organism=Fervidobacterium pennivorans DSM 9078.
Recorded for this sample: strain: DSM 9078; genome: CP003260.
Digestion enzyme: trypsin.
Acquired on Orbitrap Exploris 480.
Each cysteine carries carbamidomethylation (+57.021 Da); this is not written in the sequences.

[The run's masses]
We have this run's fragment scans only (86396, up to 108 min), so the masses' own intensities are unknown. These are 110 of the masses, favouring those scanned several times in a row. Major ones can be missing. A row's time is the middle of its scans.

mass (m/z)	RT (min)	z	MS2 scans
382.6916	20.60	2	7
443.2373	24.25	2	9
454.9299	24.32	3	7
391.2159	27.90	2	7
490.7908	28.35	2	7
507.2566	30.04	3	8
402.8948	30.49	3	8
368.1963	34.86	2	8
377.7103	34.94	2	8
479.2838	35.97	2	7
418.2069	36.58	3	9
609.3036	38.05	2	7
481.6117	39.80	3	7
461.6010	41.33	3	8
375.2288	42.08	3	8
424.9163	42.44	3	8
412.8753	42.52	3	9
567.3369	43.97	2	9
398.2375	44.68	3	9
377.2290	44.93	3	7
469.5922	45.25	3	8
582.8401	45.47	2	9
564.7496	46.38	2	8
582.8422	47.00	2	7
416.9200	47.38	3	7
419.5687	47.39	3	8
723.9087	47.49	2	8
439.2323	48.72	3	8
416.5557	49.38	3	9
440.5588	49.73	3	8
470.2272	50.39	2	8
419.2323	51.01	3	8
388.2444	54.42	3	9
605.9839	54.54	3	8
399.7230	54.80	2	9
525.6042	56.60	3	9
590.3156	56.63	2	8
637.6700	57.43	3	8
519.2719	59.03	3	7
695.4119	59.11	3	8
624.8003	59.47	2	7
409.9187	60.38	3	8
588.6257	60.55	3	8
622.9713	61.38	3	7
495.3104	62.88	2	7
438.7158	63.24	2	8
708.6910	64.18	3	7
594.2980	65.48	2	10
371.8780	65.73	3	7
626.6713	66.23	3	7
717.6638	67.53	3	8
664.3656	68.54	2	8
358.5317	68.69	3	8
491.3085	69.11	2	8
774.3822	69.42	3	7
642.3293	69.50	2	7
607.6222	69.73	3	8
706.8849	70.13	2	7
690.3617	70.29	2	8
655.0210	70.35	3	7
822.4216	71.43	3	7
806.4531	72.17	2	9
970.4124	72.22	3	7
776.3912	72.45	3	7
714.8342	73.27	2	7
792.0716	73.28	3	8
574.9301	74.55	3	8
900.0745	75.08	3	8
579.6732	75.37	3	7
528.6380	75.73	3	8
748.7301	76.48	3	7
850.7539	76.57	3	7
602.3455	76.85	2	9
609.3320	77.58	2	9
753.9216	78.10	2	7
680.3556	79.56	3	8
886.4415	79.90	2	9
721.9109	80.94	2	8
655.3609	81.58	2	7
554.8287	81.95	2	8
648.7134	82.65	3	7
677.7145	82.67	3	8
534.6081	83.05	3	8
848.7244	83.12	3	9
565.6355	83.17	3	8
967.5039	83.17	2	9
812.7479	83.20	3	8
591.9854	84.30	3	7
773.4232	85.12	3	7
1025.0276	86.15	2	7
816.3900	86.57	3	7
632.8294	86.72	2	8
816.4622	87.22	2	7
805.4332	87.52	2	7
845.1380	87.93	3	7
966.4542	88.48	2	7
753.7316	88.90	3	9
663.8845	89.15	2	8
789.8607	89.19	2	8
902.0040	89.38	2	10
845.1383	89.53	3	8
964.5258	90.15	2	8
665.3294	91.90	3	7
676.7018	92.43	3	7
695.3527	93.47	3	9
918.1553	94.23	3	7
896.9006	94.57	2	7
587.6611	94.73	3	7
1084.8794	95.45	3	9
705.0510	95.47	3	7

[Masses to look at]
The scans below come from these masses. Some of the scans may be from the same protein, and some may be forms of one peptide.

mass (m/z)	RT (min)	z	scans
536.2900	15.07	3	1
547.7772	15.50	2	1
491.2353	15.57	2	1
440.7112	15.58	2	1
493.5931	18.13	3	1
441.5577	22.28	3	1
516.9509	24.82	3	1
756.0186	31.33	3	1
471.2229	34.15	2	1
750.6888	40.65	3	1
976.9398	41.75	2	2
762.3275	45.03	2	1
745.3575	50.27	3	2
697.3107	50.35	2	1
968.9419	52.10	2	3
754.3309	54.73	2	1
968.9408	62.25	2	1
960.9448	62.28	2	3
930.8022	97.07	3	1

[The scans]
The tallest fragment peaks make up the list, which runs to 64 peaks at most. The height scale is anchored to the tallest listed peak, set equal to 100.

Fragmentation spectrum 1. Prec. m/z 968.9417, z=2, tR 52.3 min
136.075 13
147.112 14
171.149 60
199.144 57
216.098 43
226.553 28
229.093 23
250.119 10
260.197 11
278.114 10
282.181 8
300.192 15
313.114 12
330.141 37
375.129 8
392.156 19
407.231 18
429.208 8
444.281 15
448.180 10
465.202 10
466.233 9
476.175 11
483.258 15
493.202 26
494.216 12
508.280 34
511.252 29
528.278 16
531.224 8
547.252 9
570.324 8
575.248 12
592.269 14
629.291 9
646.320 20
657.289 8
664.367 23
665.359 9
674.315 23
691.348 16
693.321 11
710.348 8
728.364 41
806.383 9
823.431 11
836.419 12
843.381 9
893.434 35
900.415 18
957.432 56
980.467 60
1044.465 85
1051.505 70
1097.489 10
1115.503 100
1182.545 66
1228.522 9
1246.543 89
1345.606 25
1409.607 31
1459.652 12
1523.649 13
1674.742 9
Candidate: VVTNNYMASGGDGYTM(ox)LK (almost certain)
Peak annotations:
  136.075 immonium Y
  147.112 y1
  171.149 a2
  199.144 b2
  216.098 internal-TN
  229.093 internal-NN
  250.119 internal-NY-CO
  260.197 y2
  278.114 internal-NY
  282.181 b3-H2O
  300.192 b3
  330.141 internal-TNN
  392.156 internal-NNY
  407.231 y3
  429.208 internal-VTNN
  444.281 y4-CH4SO
  493.202 internal-TNNY
  508.280 y4
  511.252 b5-NH3
  528.278 b5
  664.367 y6-CH4SO
  674.315 b6-NH3
  691.348 b6
  710.348 y6-H2O
  728.364 y6
  836.419 y8-CH4SO
  893.434 y9-CH4SO
  900.415 y8
  957.432 y9
  980.467 y10-CH4SO
  1044.465 y10
  1051.505 y11-CH4SO
  1097.489 y11-H2O
  1115.503 y11
  1182.545 y12-CH4SO
  1228.522 y12-H2O
  1246.543 y12
  1345.606 y13-CH4SO
  1409.607 y13
  1459.652 y14-CH4SO
  1523.649 y14
  1674.742 y16-CH4SO

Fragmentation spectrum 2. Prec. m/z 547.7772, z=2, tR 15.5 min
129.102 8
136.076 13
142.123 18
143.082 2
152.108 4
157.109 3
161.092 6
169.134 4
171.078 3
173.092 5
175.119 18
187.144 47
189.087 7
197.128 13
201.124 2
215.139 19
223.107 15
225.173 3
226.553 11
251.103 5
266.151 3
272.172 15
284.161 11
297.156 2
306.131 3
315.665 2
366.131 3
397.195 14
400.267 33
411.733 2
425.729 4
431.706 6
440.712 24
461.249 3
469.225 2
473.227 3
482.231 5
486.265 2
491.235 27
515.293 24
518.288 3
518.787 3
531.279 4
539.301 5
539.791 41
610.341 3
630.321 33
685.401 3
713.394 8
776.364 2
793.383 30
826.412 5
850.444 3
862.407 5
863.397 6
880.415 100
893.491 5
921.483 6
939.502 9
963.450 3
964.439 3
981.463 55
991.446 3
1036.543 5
Candidate: ITSYDDKPR (almost certain)
Peak annotations:
  136.076 immonium Y
  157.109 y1-H2O
  161.092 internal-TS-CO
  171.078 internal-TS-H2O
  175.119 y1
  187.144 a2
  189.087 internal-TS
  197.128 b2-H2O
  215.139 b2
  223.107 internal-SY-CO
  251.103 internal-SY
  272.172 y2
  284.161 b3-H2O
  315.665 y5++
  366.131 internal-SYD
  397.195 y6++
  400.267 y3
  431.706 y7-H2O++
  440.712 y7++
  482.231 y8-H2O++
  491.235 y8++
  515.293 y4
  630.321 y5
  776.364 y6-NH3
  793.383 y6
  862.407 y7-H2O
  863.397 y7-NH3
  880.415 y7
  963.450 y8-H2O
  964.439 y8-NH3
  981.463 y8

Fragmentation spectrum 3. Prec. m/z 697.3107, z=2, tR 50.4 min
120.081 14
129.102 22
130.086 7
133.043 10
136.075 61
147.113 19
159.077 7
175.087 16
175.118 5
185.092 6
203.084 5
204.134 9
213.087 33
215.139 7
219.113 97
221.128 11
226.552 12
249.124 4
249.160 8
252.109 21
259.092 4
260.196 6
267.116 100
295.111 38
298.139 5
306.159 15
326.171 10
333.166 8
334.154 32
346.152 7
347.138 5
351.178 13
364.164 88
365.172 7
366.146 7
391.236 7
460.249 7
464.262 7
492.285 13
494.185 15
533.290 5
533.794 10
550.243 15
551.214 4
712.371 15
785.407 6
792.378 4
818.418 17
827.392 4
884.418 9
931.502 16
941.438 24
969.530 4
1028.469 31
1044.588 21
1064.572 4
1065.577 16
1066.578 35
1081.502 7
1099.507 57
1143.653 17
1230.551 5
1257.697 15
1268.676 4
Candidate: YMASGGDGYTMLK (almost certain)
Peak annotations:
  129.102 y1-H2O
  130.086 y1-NH3
  136.075 immonium Y
  147.113 y1
  260.196 y2
  267.116 a2
  295.111 b2
  347.138 internal-MASG
  366.146 b3
  391.236 y3
  492.285 y4
  712.371 y6
  827.392 y7
  884.418 y8
  941.438 y9
  1028.469 y10
  1081.502 y11-H2O
  1099.507 y11
  1230.551 y12

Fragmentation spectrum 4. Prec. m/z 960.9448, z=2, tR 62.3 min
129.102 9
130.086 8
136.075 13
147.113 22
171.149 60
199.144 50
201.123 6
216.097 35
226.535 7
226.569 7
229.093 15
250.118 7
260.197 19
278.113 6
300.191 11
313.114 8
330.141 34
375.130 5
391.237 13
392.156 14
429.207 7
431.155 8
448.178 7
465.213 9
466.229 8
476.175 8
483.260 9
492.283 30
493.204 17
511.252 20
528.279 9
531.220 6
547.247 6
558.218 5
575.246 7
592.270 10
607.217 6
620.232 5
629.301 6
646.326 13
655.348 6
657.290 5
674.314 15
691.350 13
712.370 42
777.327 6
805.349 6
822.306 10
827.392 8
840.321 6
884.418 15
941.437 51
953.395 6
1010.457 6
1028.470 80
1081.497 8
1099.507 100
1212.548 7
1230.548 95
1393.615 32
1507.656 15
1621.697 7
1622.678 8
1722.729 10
Against scan 1, this peptide measures about 15.99 Da lighter. The peaks in common include scan 1's b2, b3, b5, y1 and y2. Moved by the same mass: scan 1's y3 to 391.237, y4 to 492.283, y6 to 712.370, y8 to 884.418, y9 to 941.437.
Candidate: VVTNNYMASGGDGYTMLK (almost certain)
Peak annotations:
  129.102 y1-H2O
  130.086 y1-NH3
  136.075 immonium Y
  147.113 y1
  171.149 a2
  199.144 b2
  201.123 internal-VT
  216.097 internal-TN
  229.093 internal-NN
  250.118 internal-NY-CO
  260.197 y2
  278.113 internal-NY
  300.191 b3
  330.141 internal-TNN
  391.237 y3
  392.156 internal-NNY
  429.207 internal-VTNN
  492.283 y4
  493.204 internal-TNNY
  511.252 b5-NH3
  528.279 b5
  655.348 y5
  674.314 b6-NH3
  712.370 y6
  805.349 b7-NH3
  827.392 y7
  884.418 y8
  941.437 y9
  1010.457 y10-H2O
  1028.470 y10
  1081.497 y11-H2O
  1099.507 y11
  1212.548 y12-H2O
  1230.548 y12
  1393.615 y13
  1507.656 y14
  1621.697 y15

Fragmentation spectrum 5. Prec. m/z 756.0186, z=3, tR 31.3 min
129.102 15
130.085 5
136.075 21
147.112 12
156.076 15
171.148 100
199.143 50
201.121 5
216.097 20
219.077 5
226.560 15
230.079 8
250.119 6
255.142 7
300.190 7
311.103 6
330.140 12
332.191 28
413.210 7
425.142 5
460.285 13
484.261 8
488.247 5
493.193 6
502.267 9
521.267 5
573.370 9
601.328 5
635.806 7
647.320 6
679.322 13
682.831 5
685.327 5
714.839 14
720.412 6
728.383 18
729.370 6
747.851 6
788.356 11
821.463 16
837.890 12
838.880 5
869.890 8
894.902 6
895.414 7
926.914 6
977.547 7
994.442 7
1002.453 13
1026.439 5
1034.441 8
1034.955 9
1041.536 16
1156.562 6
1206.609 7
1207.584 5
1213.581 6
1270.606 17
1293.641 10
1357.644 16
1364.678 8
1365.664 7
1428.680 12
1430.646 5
Relative to scan 1, the neutral mass is about 329.17 Da heavier. Shared peaks include that scan's b2, b3 and y1.
Candidate: VVTNNYM(ox)ASGGDGYTM(ox)LKGQK (almost certain)
Peak annotations:
  129.102 y1-H2O
  130.085 y1-NH3
  136.075 immonium Y
  147.112 y1
  171.148 a2
  199.143 b2
  201.121 internal-VT
  216.097 internal-TN
  219.077 internal-M(ox)A
  300.190 b3
  311.103 internal-YM(ox)
  330.140 internal-TNN
  332.191 y3
  460.285 y4
  521.267 y9++
  573.370 y5
  635.806 y12++
  647.320 y13-CH4SO++
  679.322 y13++
  714.839 y14++
  720.412 y6
  788.356 y15++
  837.890 y16-CH4SO++
  869.890 y16++
  926.914 y17++
  1041.536 y9
  1156.562 y10
  1206.609 y12-CH4SO
  1213.581 y11
  1270.606 y12
  1293.641 y13-CH4SO
  1357.644 y13
  1364.678 y14-CH4SO
  1428.680 y14

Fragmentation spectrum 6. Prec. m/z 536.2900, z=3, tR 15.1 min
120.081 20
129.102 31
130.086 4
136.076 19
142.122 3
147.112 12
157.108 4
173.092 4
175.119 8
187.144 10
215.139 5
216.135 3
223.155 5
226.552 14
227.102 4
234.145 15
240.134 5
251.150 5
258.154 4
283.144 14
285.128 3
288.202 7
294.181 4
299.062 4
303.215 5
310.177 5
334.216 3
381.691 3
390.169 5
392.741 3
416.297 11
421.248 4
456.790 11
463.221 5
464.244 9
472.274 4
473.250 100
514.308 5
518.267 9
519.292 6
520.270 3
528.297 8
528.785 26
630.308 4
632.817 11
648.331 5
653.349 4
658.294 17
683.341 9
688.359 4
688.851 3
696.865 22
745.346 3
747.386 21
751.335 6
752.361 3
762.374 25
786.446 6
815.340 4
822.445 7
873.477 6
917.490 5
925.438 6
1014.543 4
Compared with scan 2, this peptide measures about 512.31 Da heavier. The peaks in common include scan 2's b2. Moved by the same mass, divided by the ion's charge: that scan's y6++ to 653.349 (y10++ here), y7++ to 696.865 (y11++ here), y8++ to 747.386 (y12++ here).
Candidate: ITSYDDKPRVERK (almost certain)
Peak annotations:
  129.102 y1-H2O
  130.086 y1-NH3
  136.076 immonium Y
  147.112 y1
  187.144 a2
  215.139 b2
  303.215 y2
  392.741 y6++
  456.790 y7++
  514.308 y8++
  653.349 y10++
  688.359 y11-NH3++
  696.865 y11++
  747.386 y12++

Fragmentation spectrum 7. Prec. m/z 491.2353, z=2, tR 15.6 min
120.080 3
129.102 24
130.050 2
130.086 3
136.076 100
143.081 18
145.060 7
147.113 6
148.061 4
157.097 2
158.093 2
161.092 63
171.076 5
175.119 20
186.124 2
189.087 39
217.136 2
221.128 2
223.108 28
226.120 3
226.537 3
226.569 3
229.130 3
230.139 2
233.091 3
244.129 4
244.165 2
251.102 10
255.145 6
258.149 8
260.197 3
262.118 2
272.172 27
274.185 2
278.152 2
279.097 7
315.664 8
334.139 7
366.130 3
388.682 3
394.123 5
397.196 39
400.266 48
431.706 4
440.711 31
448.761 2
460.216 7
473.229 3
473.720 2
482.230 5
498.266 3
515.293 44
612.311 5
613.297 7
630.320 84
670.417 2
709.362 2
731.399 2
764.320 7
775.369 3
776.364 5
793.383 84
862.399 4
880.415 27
Relative to scan 2, this peptide measures about 113.08 Da lighter. The peaks in common include that scan's y3, y4, y5, y5++, y6, y6++, y7 and y7++.
Candidate: TSYDDKPR (almost certain)
Peak annotations:
  136.076 immonium Y
  158.093 y1-NH3
  161.092 a2
  171.076 b2-H2O
  175.119 y1
  189.087 b2
  223.108 internal-SY-CO
  233.091 internal-SY-H2O
  244.129 internal-DK
  251.102 internal-SY
  255.145 y2-NH3
  258.149 y4++
  272.172 y2
  279.097 internal-YD
  315.664 y5++
  334.139 b3-H2O
  366.130 internal-SYD
  388.682 y6-NH3++
  394.123 internal-YDD
  397.196 y6++
  400.266 y3
  431.706 y7-H2O++
  440.711 y7++
  482.230 p-H2O++
  498.266 y4-NH3
  515.293 y4
  612.311 y5-H2O
  613.297 y5-NH3
  630.320 y5
  775.369 y6-H2O
  776.364 y6-NH3
  793.383 y6
  862.399 y7-H2O
  880.415 y7

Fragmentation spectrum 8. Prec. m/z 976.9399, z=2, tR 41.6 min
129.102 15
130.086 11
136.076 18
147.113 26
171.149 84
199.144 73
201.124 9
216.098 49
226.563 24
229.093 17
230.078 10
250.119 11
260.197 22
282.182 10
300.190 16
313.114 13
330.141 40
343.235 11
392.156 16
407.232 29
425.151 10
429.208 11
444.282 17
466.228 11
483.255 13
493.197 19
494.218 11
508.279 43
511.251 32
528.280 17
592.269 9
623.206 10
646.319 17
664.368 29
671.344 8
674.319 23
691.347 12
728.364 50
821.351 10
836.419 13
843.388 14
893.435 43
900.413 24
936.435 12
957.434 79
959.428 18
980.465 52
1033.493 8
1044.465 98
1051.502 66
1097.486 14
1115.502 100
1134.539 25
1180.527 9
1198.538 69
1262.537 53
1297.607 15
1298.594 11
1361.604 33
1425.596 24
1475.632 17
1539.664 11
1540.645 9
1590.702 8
Relative to scan 1, the neutral mass is about 16.00 Da heavier. The peaks in common include that scan's y2, y3, y4, y6, y8, y9, y10 and y11. Shifted by that mass: that scan's y12 to 1262.537, y13 to 1425.596.
Candidate: VVTNNYM(ox)ASGGDGYTM(ox)LK (almost certain)
Peak annotations:
  129.102 y1-H2O
  130.086 y1-NH3
  136.076 immonium Y
  147.113 y1
  171.149 a2
  199.144 b2
  201.124 internal-VT
  216.098 internal-TN
  229.093 internal-NN
  230.078 internal-GGD
  260.197 y2
  282.182 b3-H2O
  300.190 b3
  330.141 internal-TNN
  343.235 y3-CH4SO
  392.156 internal-NNY
  407.232 y3
  425.151 internal-NYM(ox)
  429.208 internal-VTNN
  444.282 y4-CH4SO
  508.279 y4
  511.251 b5-NH3
  528.280 b5
  664.368 y6-CH4SO
  671.344 y5
  674.319 b6-NH3
  691.347 b6
  728.364 y6
  821.351 b7-NH3
  836.419 y8-CH4SO
  843.388 y7
  893.435 y9-CH4SO
  900.413 y8
  957.434 y9
  980.465 y10-CH4SO
  1044.465 y10
  1051.502 y11-CH4SO
  1097.486 y11-H2O
  1115.502 y11
  1198.538 y12-CH4SO
  1262.537 y12
  1361.604 y13-CH4SO
  1425.596 y13

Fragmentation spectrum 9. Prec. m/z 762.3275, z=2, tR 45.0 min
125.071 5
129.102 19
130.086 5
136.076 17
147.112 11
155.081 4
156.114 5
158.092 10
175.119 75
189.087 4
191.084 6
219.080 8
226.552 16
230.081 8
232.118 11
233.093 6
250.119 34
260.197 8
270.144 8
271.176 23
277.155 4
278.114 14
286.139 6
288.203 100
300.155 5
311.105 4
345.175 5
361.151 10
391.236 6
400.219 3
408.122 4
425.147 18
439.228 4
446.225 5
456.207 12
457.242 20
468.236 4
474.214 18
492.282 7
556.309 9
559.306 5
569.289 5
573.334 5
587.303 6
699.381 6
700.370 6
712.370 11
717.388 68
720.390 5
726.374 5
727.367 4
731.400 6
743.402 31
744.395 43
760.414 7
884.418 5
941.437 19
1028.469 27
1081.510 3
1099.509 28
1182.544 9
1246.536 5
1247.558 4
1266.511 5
Compared with scan 1, this peptide measures about 413.23 Da lighter. The peaks in common include that scan's y1, y2 and y12. Moved by the same mass: scan 1's b6 to 278.114 (b2 here).
Candidate: NYM(ox)ASGGDGYTMLK (almost certain)
Peak annotations:
  129.102 y1-H2O
  130.086 y1-NH3
  136.076 immonium Y
  147.112 y1
  250.119 a2
  260.197 y2
  278.114 b2
  361.151 b3-CH4SO
  391.236 y3
  408.122 b3-NH3
  425.147 b3
  492.282 y4
  712.370 y6
  884.418 y8
  941.437 y9
  1028.469 y10
  1081.510 y11-H2O
  1099.509 y11
  1182.544 y12-CH4SO
  1246.536 y12

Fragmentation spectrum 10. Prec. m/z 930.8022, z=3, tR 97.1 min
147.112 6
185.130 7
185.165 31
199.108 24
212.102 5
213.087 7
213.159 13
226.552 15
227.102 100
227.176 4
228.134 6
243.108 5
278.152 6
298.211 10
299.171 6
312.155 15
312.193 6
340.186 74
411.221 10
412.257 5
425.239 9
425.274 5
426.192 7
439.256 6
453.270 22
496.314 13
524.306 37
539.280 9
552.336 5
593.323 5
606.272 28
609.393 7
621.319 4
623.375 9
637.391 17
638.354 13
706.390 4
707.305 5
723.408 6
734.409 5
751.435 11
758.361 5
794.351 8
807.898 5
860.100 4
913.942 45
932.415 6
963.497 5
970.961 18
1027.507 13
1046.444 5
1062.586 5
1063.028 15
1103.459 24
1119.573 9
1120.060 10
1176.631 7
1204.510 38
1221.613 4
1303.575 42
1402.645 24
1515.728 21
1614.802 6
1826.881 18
Candidate: unassigned
A peptide near this m/z would explain some peaks: VIPEILALNPDVLVVTGDHSTPCAMK, charge 3, m/z 930.49; its peaks: y1 147.112, b2 213.159, y2 278.152, b4 439.256, b5 552.336, y5 606.272, y7 794.351, y9 1046.444, y10 1103.459, y11 1204.510, y12 1303.575, y13 1402.645, y14 1515.728, y15 1614.802, y17 1826.881

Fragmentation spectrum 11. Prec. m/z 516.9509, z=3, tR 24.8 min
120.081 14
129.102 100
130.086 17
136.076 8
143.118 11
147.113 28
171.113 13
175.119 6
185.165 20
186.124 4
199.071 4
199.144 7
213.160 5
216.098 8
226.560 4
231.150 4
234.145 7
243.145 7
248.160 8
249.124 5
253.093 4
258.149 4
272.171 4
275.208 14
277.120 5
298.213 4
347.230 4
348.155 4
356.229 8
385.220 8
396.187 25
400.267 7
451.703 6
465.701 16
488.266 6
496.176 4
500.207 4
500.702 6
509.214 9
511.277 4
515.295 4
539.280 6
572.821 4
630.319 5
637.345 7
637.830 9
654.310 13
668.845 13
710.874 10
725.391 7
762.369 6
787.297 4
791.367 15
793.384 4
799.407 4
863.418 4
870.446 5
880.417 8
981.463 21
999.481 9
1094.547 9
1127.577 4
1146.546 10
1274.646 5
Compared with scan 2, this peptide measures about 454.29 Da heavier. The peaks in common include scan 2's y1, y2, y3, y4, y5, y6, y7 and y8.
Candidate: VLGGKITSYDDKPR (almost certain)
Peak annotations:
  136.076 immonium Y
  175.119 y1
  185.165 a2
  213.160 b2
  243.145 internal-GGK
  258.149 y4++
  272.171 y2
  356.229 internal-LGGK
  400.267 y3
  511.277 p-NH3+++
  515.295 y4
  630.319 y5
  668.845 y12++
  725.391 y13++
  793.384 y6
  880.417 y7
  981.463 y8
  1094.547 y9

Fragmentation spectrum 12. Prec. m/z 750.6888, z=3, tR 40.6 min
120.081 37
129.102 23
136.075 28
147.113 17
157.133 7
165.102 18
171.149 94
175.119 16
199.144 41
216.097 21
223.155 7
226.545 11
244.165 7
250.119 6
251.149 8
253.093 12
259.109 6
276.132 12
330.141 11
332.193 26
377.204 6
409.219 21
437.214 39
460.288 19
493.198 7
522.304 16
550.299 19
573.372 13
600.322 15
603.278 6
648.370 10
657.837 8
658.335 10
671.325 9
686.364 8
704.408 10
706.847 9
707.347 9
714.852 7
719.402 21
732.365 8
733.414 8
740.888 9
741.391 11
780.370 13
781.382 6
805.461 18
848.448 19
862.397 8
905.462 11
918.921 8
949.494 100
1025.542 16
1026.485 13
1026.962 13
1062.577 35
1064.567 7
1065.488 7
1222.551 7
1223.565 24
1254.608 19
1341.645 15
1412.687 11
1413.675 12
Relative to scan 5, the neutral mass is about 15.99 Da lighter. Shared peaks include scan 5's b2, y1, y3, y4 and y5. Shifted by that mass, divided by the ion's charge: that scan's y6 to 704.408, y9 to 1025.542, y12 to 1254.608, y13 to 1341.645, y13++ to 671.325.
Candidate: VVTNNYM(ox)ASGGDGYTMLKGQK (almost certain)
Peak annotations:
  129.102 y1-H2O
  136.075 immonium Y
  147.113 y1
  171.149 a2
  199.144 b2
  216.097 internal-ASG
  330.141 internal-TNN
  332.193 y3
  460.288 y4
  573.372 y5
  671.325 y13++
  704.408 y6
  706.847 y14++
  707.347 y14++ iso1
  780.370 y15++
  805.461 y7
  918.921 y17++
  1025.542 y9
  1254.608 y12
  1341.645 y13
  1412.687 y14

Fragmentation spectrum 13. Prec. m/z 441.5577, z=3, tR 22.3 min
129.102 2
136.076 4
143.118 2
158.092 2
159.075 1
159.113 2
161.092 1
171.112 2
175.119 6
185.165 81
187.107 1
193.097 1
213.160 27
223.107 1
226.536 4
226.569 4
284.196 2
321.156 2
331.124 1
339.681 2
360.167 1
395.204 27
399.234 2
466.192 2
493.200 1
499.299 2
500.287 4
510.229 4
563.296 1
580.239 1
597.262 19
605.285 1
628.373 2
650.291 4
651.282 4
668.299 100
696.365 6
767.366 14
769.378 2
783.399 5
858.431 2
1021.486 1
Relative to scan 2, this peptide measures about 228.11 Da heavier. Moved by the same mass, divided by the ion's charge: scan 2's y3 to 628.373 (y5 here), y5 to 858.431 (y7 here), y6 to 1021.486 (y8 here), y8++ to 605.285 (y10++ here).
Candidate: ITSYDDKPRVE (highly likely)
Peak annotations:
  136.076 immonium Y
  605.285 y10++
  628.373 y5
  858.431 y7
  1021.486 y8

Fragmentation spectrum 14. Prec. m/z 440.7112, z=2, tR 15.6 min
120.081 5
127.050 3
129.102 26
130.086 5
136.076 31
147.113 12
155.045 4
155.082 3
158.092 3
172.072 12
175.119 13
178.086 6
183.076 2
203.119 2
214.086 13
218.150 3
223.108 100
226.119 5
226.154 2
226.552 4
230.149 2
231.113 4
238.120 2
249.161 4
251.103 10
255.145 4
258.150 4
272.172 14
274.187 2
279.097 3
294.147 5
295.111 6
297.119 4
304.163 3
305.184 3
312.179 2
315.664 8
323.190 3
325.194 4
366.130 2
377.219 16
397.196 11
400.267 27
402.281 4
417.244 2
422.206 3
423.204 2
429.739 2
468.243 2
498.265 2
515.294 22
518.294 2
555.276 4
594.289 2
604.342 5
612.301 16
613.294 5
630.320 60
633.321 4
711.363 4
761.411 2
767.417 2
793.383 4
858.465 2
Relative to scan 7, this peptide measures about 101.05 Da lighter. The peaks in common include that scan's y2, y3, y4, y4++, y5, y5++, y6 and y6++.
Candidate: SYDDKPR (almost certain)
Peak annotations:
  136.076 immonium Y
  158.092 y1-NH3
  175.119 y1
  223.108 a2
  226.154 internal-KP
  251.103 b2
  255.145 y2-NH3
  258.150 y4++
  272.172 y2
  279.097 internal-YD
  315.664 y5++
  366.130 b3
  397.196 y6++
  400.267 y3
  498.265 y4-NH3
  515.294 y4
  613.294 y5-NH3
  630.320 y5
  793.383 y6

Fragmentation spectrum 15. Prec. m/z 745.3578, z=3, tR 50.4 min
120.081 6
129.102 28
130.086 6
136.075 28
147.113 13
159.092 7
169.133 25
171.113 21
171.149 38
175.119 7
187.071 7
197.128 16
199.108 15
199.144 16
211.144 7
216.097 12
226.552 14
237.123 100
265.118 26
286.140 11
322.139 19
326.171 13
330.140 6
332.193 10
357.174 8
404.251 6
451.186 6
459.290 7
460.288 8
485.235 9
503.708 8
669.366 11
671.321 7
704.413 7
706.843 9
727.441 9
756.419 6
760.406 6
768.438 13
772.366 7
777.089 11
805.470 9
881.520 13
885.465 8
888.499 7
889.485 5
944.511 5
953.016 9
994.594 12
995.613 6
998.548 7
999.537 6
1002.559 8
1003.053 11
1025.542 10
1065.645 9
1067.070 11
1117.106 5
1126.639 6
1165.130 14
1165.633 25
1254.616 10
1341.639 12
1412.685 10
Relative to scan 12, the neutral mass is about 15.99 Da lighter. Shared peaks include that scan's y4, y6, y9, y12, y13, y13++, y14 and y14++. Moved by the same mass, divided by the ion's charge: scan 12's y15++ to 772.366.
Candidate: VVTNNYMASGGDGYTMLKGQK (almost certain)
Peak annotations:
  129.102 y1-H2O
  130.086 y1-NH3
  136.075 immonium Y
  147.113 y1
  171.149 a2
  199.144 b2
  216.097 internal-ASG
  322.139 internal-GYT
  330.140 internal-TNN
  332.193 y3
  460.288 y4
  671.321 y13++
  704.413 y6
  706.843 y14++
  772.366 y15++
  1025.542 y9
  1254.616 y12
  1341.639 y13
  1412.685 y14

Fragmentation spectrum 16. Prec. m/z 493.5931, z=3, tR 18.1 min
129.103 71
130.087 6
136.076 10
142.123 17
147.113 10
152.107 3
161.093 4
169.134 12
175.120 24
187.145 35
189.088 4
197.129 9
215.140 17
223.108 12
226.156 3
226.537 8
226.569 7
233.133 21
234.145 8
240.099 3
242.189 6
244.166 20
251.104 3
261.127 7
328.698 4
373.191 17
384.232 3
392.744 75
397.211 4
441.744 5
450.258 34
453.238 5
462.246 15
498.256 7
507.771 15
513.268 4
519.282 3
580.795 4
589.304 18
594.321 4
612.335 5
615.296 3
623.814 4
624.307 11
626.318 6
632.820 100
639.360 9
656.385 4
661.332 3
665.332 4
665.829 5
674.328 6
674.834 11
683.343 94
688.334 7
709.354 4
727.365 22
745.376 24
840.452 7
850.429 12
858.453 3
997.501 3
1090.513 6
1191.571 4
Relative to scan 6, this peptide measures about 128.09 Da lighter. Recurring here: that scan's b2. Moved by the same mass, divided by the ion's charge: scan 6's y2 to 175.120 (y1 here), y6++ to 328.698 (y5++ here), y7++ to 392.744 (y6++ here), y8++ to 450.258 (y7++ here), y10++ to 589.304 (y9++ here).
Candidate: ITSYDDKPRVER (almost certain)
Peak annotations:
  136.076 immonium Y
  161.093 internal-TS-CO
  175.120 y1
  187.145 a2
  189.088 internal-TS
  197.129 b2-H2O
  215.140 b2
  223.108 internal-SY-CO
  226.156 internal-KP
  251.104 internal-SY
  328.698 y5++
  384.232 y6-NH3++
  392.744 y6++
  441.744 y7-NH3++
  450.258 y7++
  507.771 y8++
  580.795 y9-NH3++
  589.304 y9++
  623.814 y10-H2O++
  624.307 y10-NH3++
  632.820 y10++
  639.360 y5-NH3
  656.385 y5
  674.834 y11-NH3++
  683.343 y11++
  997.501 y8-NH3
Probably co-isolated: M(ox)LTQTYSK, charge 2, m/z 494.25; its peaks: y1 147.113, y2 234.145, b2 261.127, y3 397.211, y4 498.256, y5 626.318, y6 727.365, y7 840.452

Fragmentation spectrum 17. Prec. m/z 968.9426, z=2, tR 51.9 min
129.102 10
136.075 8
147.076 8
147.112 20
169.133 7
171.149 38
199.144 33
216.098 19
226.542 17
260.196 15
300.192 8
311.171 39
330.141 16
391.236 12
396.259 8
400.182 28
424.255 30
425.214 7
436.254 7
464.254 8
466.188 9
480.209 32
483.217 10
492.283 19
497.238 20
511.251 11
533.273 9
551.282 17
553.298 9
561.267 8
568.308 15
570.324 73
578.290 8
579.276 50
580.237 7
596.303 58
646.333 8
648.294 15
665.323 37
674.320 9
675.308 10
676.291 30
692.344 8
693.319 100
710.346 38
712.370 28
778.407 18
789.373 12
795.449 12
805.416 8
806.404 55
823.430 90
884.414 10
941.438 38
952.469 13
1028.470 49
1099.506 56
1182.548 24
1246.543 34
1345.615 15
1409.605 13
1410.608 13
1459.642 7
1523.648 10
Same precursor as scan 1 and at about the same time. A modification may sit on another residue here, which would move the fragments between the two sites. Recurring here: scan 1's b2, b3, y1, y2, y12, y13 and y14.
Candidate: VVTNNYM(ox)ASGGDGYTMLK (almost certain)
Peak annotations:
  129.102 y1-H2O
  136.075 immonium Y
  147.112 y1
  171.149 a2
  199.144 b2
  216.098 internal-ASG
  260.196 y2
  300.192 b3
  330.141 internal-TNN
  391.236 y3
  492.283 y4
  511.251 b5-NH3
  674.320 b6-NH3
  712.370 y6
  884.414 y8
  941.438 y9
  1028.470 y10
  1099.506 y11
  1182.548 y12-CH4SO
  1246.543 y12
  1345.615 y13-CH4SO
  1409.605 y13
  1410.608 y13 iso1
  1459.642 y14-CH4SO
  1523.648 y14

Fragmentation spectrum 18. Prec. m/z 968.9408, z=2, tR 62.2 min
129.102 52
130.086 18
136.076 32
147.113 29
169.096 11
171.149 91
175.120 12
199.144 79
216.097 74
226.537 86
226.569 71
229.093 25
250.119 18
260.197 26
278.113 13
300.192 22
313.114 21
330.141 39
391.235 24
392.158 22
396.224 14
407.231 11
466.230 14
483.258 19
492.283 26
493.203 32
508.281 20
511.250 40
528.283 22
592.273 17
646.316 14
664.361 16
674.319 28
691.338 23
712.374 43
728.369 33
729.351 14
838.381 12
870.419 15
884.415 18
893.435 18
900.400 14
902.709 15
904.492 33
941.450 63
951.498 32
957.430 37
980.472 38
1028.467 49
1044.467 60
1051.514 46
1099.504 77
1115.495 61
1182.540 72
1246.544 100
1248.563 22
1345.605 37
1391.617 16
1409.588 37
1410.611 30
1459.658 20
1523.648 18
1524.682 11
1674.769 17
The same precursor as scan 1, but 10 min later. A modification may sit on another residue here, which would move the fragments between the two sites. Shared peaks include scan 1's b3, b5, b6, y1, y2, y12, y13 and y14.
Candidate: VVTNNYM(ox)ASGGDGYTMLK (more likely than not); or VVTNNYMASGGDGYTM(ox)LK (less likely)
The fragments leave the site open.
Peak annotations for the leading candidate:
  129.102 y1-H2O
  130.086 y1-NH3
  136.076 immonium Y
  147.113 y1
  171.149 a2
  199.144 b2
  216.097 internal-TN
  229.093 internal-NN
  250.119 internal-NY-CO
  260.197 y2
  278.113 internal-NY
  300.192 b3
  330.141 internal-TNN
  391.235 y3
  392.158 internal-NNY
  396.224 b4-H2O
  492.283 y4
  493.203 internal-TNNY
  511.250 b5-NH3
  528.283 b5
  674.319 b6-NH3
  691.338 b6
  712.374 y6
  838.381 b7
  884.415 y8
  941.450 y9
  1028.467 y10
  1099.504 y11
  1182.540 y12-CH4SO
  1246.544 y12
  1345.605 y13-CH4SO
  1391.617 y13-H2O
  1409.588 y13
  1459.658 y14-CH4SO
  1523.648 y14

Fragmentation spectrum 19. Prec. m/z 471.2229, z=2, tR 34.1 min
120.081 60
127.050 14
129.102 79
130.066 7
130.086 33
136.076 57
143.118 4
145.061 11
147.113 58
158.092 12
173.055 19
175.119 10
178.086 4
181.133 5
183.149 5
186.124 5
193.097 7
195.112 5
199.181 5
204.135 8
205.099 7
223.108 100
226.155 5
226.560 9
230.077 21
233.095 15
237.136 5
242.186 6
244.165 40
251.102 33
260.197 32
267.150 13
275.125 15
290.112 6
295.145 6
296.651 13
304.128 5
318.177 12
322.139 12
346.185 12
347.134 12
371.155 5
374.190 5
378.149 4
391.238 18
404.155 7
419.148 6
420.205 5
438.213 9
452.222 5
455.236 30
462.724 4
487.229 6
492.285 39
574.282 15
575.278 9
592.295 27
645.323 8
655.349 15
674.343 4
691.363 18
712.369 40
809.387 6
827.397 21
Against scan 3, the neutral mass is about 452.18 Da lighter. Shared peaks include scan 3's y1, y2, y3, y4, y6 and y7.
Candidate: GGDGYTMLK (almost certain)
Peak annotations:
  129.102 y1-H2O
  130.086 y1-NH3
  136.076 immonium Y
  147.113 y1
  230.077 b3
  242.186 y2-H2O
  260.197 y2
  304.128 internal-GYT-H2O
  322.139 internal-GYT
  391.238 y3
  492.285 y4
  655.349 y5
  712.369 y6
  809.387 y7-H2O
  827.397 y7

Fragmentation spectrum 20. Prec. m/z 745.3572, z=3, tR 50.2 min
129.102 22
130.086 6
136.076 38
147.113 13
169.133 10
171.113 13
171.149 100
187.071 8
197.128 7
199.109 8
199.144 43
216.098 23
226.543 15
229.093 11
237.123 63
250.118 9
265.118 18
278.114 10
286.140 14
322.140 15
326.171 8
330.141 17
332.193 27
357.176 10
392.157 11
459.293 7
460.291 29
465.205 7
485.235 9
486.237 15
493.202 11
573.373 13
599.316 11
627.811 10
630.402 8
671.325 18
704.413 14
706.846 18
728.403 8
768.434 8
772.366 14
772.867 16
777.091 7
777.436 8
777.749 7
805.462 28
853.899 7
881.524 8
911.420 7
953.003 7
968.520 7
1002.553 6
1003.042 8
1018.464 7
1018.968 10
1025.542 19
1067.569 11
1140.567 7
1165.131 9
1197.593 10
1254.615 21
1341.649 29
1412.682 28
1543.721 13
Same precursor as scan 15 and at about the same time. Recurring here: that scan's y6, y9, y12, y13, y13++, y14, y14++ and y15++.
Candidate: VVTNNYMASGGDGYTMLKGQK (almost certain)
Peak annotations:
  129.102 y1-H2O
  130.086 y1-NH3
  136.076 immonium Y
  147.113 y1
  171.149 a2
  199.144 b2
  216.098 internal-TN
  229.093 internal-NN
  237.123 internal-YT-CO
  250.118 internal-NY-CO
  265.118 internal-YT
  278.114 internal-NY
  322.140 internal-GYT
  330.141 internal-TNN
  332.193 y3
  392.157 internal-NNY
  460.291 y4
  493.202 internal-TNNY
  573.373 y5
  627.811 y12++
  671.325 y13++
  704.413 y6
  706.846 y14++
  772.366 y15++
  772.867 y15++ iso1
  805.462 y7
  853.899 y16++
  968.520 y8
  1018.464 y19++
  1018.968 y19++ iso1
  1025.542 y9
  1140.567 y10
  1197.593 y11
  1254.615 y12
  1341.649 y13
  1412.682 y14
  1543.721 y15

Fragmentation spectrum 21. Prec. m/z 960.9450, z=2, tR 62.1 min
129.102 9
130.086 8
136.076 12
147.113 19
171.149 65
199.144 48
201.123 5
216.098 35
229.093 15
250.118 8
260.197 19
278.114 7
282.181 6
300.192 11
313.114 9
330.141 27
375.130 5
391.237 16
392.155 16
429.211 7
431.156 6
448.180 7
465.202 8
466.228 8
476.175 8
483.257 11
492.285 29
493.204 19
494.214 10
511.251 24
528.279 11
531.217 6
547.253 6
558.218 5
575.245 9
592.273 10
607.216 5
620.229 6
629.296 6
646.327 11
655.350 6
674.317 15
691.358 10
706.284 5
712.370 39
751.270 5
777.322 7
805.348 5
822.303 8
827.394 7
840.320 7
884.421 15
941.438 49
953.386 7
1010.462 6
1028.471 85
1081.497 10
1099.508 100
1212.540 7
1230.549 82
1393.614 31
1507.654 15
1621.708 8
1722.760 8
The same precursor as scan 4 and at about the same time. Recurring here: scan 4's y8, y9, y10, y11, y12, y13, y14 and y15.
Candidate: VVTNNYMASGGDGYTMLK (almost certain)
Peak annotations:
  129.102 y1-H2O
  130.086 y1-NH3
  136.076 immonium Y
  147.113 y1
  171.149 a2
  199.144 b2
  201.123 internal-VT
  216.098 internal-TN
  229.093 internal-NN
  250.118 internal-NY-CO
  260.197 y2
  278.114 internal-NY
  282.181 b3-H2O
  300.192 b3
  330.141 internal-TNN
  391.237 y3
  392.155 internal-NNY
  429.211 internal-VTNN
  492.285 y4
  493.204 internal-TNNY
  511.251 b5-NH3
  528.279 b5
  655.350 y5
  674.317 b6-NH3
  712.370 y6
  805.348 b7-NH3
  827.394 y7
  884.421 y8
  941.438 y9
  1010.462 y10-H2O
  1028.471 y10
  1081.497 y11-H2O
  1099.508 y11
  1212.540 y12-H2O
  1230.549 y12
  1393.614 y13
  1507.654 y14
  1621.708 y15
  1722.760 y16

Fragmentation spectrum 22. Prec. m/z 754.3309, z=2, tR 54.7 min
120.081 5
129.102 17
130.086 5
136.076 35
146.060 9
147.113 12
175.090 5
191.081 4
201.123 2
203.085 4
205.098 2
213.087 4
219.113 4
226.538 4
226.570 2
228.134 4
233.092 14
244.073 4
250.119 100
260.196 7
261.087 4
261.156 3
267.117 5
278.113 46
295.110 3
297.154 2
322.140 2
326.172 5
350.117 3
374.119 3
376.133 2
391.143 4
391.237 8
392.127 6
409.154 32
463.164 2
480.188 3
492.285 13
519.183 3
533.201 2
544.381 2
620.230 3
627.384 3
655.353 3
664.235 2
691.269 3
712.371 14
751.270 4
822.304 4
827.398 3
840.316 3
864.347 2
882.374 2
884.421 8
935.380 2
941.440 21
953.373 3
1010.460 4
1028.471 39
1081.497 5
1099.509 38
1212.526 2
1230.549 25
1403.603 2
Compared with scan 9, the neutral mass is about 15.99 Da lighter. Recurring here: scan 9's y2, y3, y4, y6, y8, y9, y10 and y11. Moved by the same mass: that scan's b3 to 409.154, y12 to 1230.549.
Candidate: NYMASGGDGYTMLK (almost certain)
Peak annotations:
  129.102 y1-H2O
  130.086 y1-NH3
  136.076 immonium Y
  147.113 y1
  175.090 internal-MA-CO
  203.085 internal-MA
  250.119 a2
  260.196 y2
  261.087 b2-NH3
  267.117 internal-YM-CO
  278.113 b2
  295.110 internal-YM
  322.140 internal-GYT
  391.143 b3-H2O
  391.237 y3
  392.127 b3-NH3
  409.154 b3
  463.164 b4-NH3
  480.188 b4
  492.285 y4
  655.353 y5
  664.235 b7-NH3
  712.371 y6
  827.398 y7
  884.421 y8
  941.440 y9
  1010.460 y10-H2O
  1028.471 y10
  1081.497 y11-H2O
  1099.509 y11
  1230.549 y12

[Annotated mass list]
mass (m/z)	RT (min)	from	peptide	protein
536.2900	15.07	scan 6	ITSYDDKPRVERK	5'-nucleotidase/2',3'-cyclic phosphodiesterase-like hydrolase (H9UBY3)
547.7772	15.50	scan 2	ITSYDDKPR	5'-nucleotidase/2',3'-cyclic phosphodiesterase-like hydrolase (H9UBY3)
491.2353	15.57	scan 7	TSYDDKPR	5'-nucleotidase/2',3'-cyclic phosphodiesterase-like hydrolase (H9UBY3)
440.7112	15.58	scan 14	SYDDKPR	5'-nucleotidase/2',3'-cyclic phosphodiesterase-like hydrolase (H9UBY3)
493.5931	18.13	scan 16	ITSYDDKPRVER	5'-nucleotidase/2',3'-cyclic phosphodiesterase-like hydrolase (H9UBY3)
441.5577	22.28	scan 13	ITSYDDKPRVE	5'-nucleotidase/2',3'-cyclic phosphodiesterase-like hydrolase (H9UBY3)
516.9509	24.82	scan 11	VLGGKITSYDDKPR	5'-nucleotidase/2',3'-cyclic phosphodiesterase-like hydrolase (H9UBY3)
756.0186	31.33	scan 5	VVTNNYM(ox)ASGGDGYTM(ox)LKGQK	5'-nucleotidase/2',3'-cyclic phosphodiesterase-like hydrolase (H9UBY3)
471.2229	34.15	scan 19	GGDGYTMLK	5'-nucleotidase/2',3'-cyclic phosphodiesterase-like hydrolase (H9UBY3)
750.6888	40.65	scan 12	VVTNNYM(ox)ASGGDGYTMLKGQK	5'-nucleotidase/2',3'-cyclic phosphodiesterase-like hydrolase (H9UBY3)
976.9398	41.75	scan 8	VVTNNYM(ox)ASGGDGYTM(ox)LK	5'-nucleotidase/2',3'-cyclic phosphodiesterase-like hydrolase (H9UBY3)
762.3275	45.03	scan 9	NYM(ox)ASGGDGYTMLK	5'-nucleotidase/2',3'-cyclic phosphodiesterase-like hydrolase (H9UBY3)
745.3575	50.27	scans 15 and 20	VVTNNYMASGGDGYTMLKGQK	5'-nucleotidase/2',3'-cyclic phosphodiesterase-like hydrolase (H9UBY3)
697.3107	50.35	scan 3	YMASGGDGYTMLK	5'-nucleotidase/2',3'-cyclic phosphodiesterase-like hydrolase (H9UBY3)
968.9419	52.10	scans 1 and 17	VVTNNYMASGGDGYTM(ox)LK	5'-nucleotidase/2',3'-cyclic phosphodiesterase-like hydrolase (H9UBY3)
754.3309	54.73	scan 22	NYMASGGDGYTMLK	5'-nucleotidase/2',3'-cyclic phosphodiesterase-like hydrolase (H9UBY3)
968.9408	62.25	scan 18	VVTNNYM(ox)ASGGDGYTMLK (site uncertain)	5'-nucleotidase/2',3'-cyclic phosphodiesterase-like hydrolase (H9UBY3)
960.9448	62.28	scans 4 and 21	VVTNNYMASGGDGYTMLK	5'-nucleotidase/2',3'-cyclic phosphodiesterase-like hydrolase (H9UBY3)
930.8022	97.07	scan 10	unassigned	-

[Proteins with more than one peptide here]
- Scans 1, 2, 3, 4, 5, 6, 7, 8, 9, 11, 12, 13, 14, 15, 16, 17, 18, 19, 20, 21 and 22: 12 peptides of 5'-nucleotidase/2',3'-cyclic phosphodiesterase-like hydrolase (Ferpe_0915, H9UBY3). These scans cover residues 452-472 and 491-508 of its 508 residues.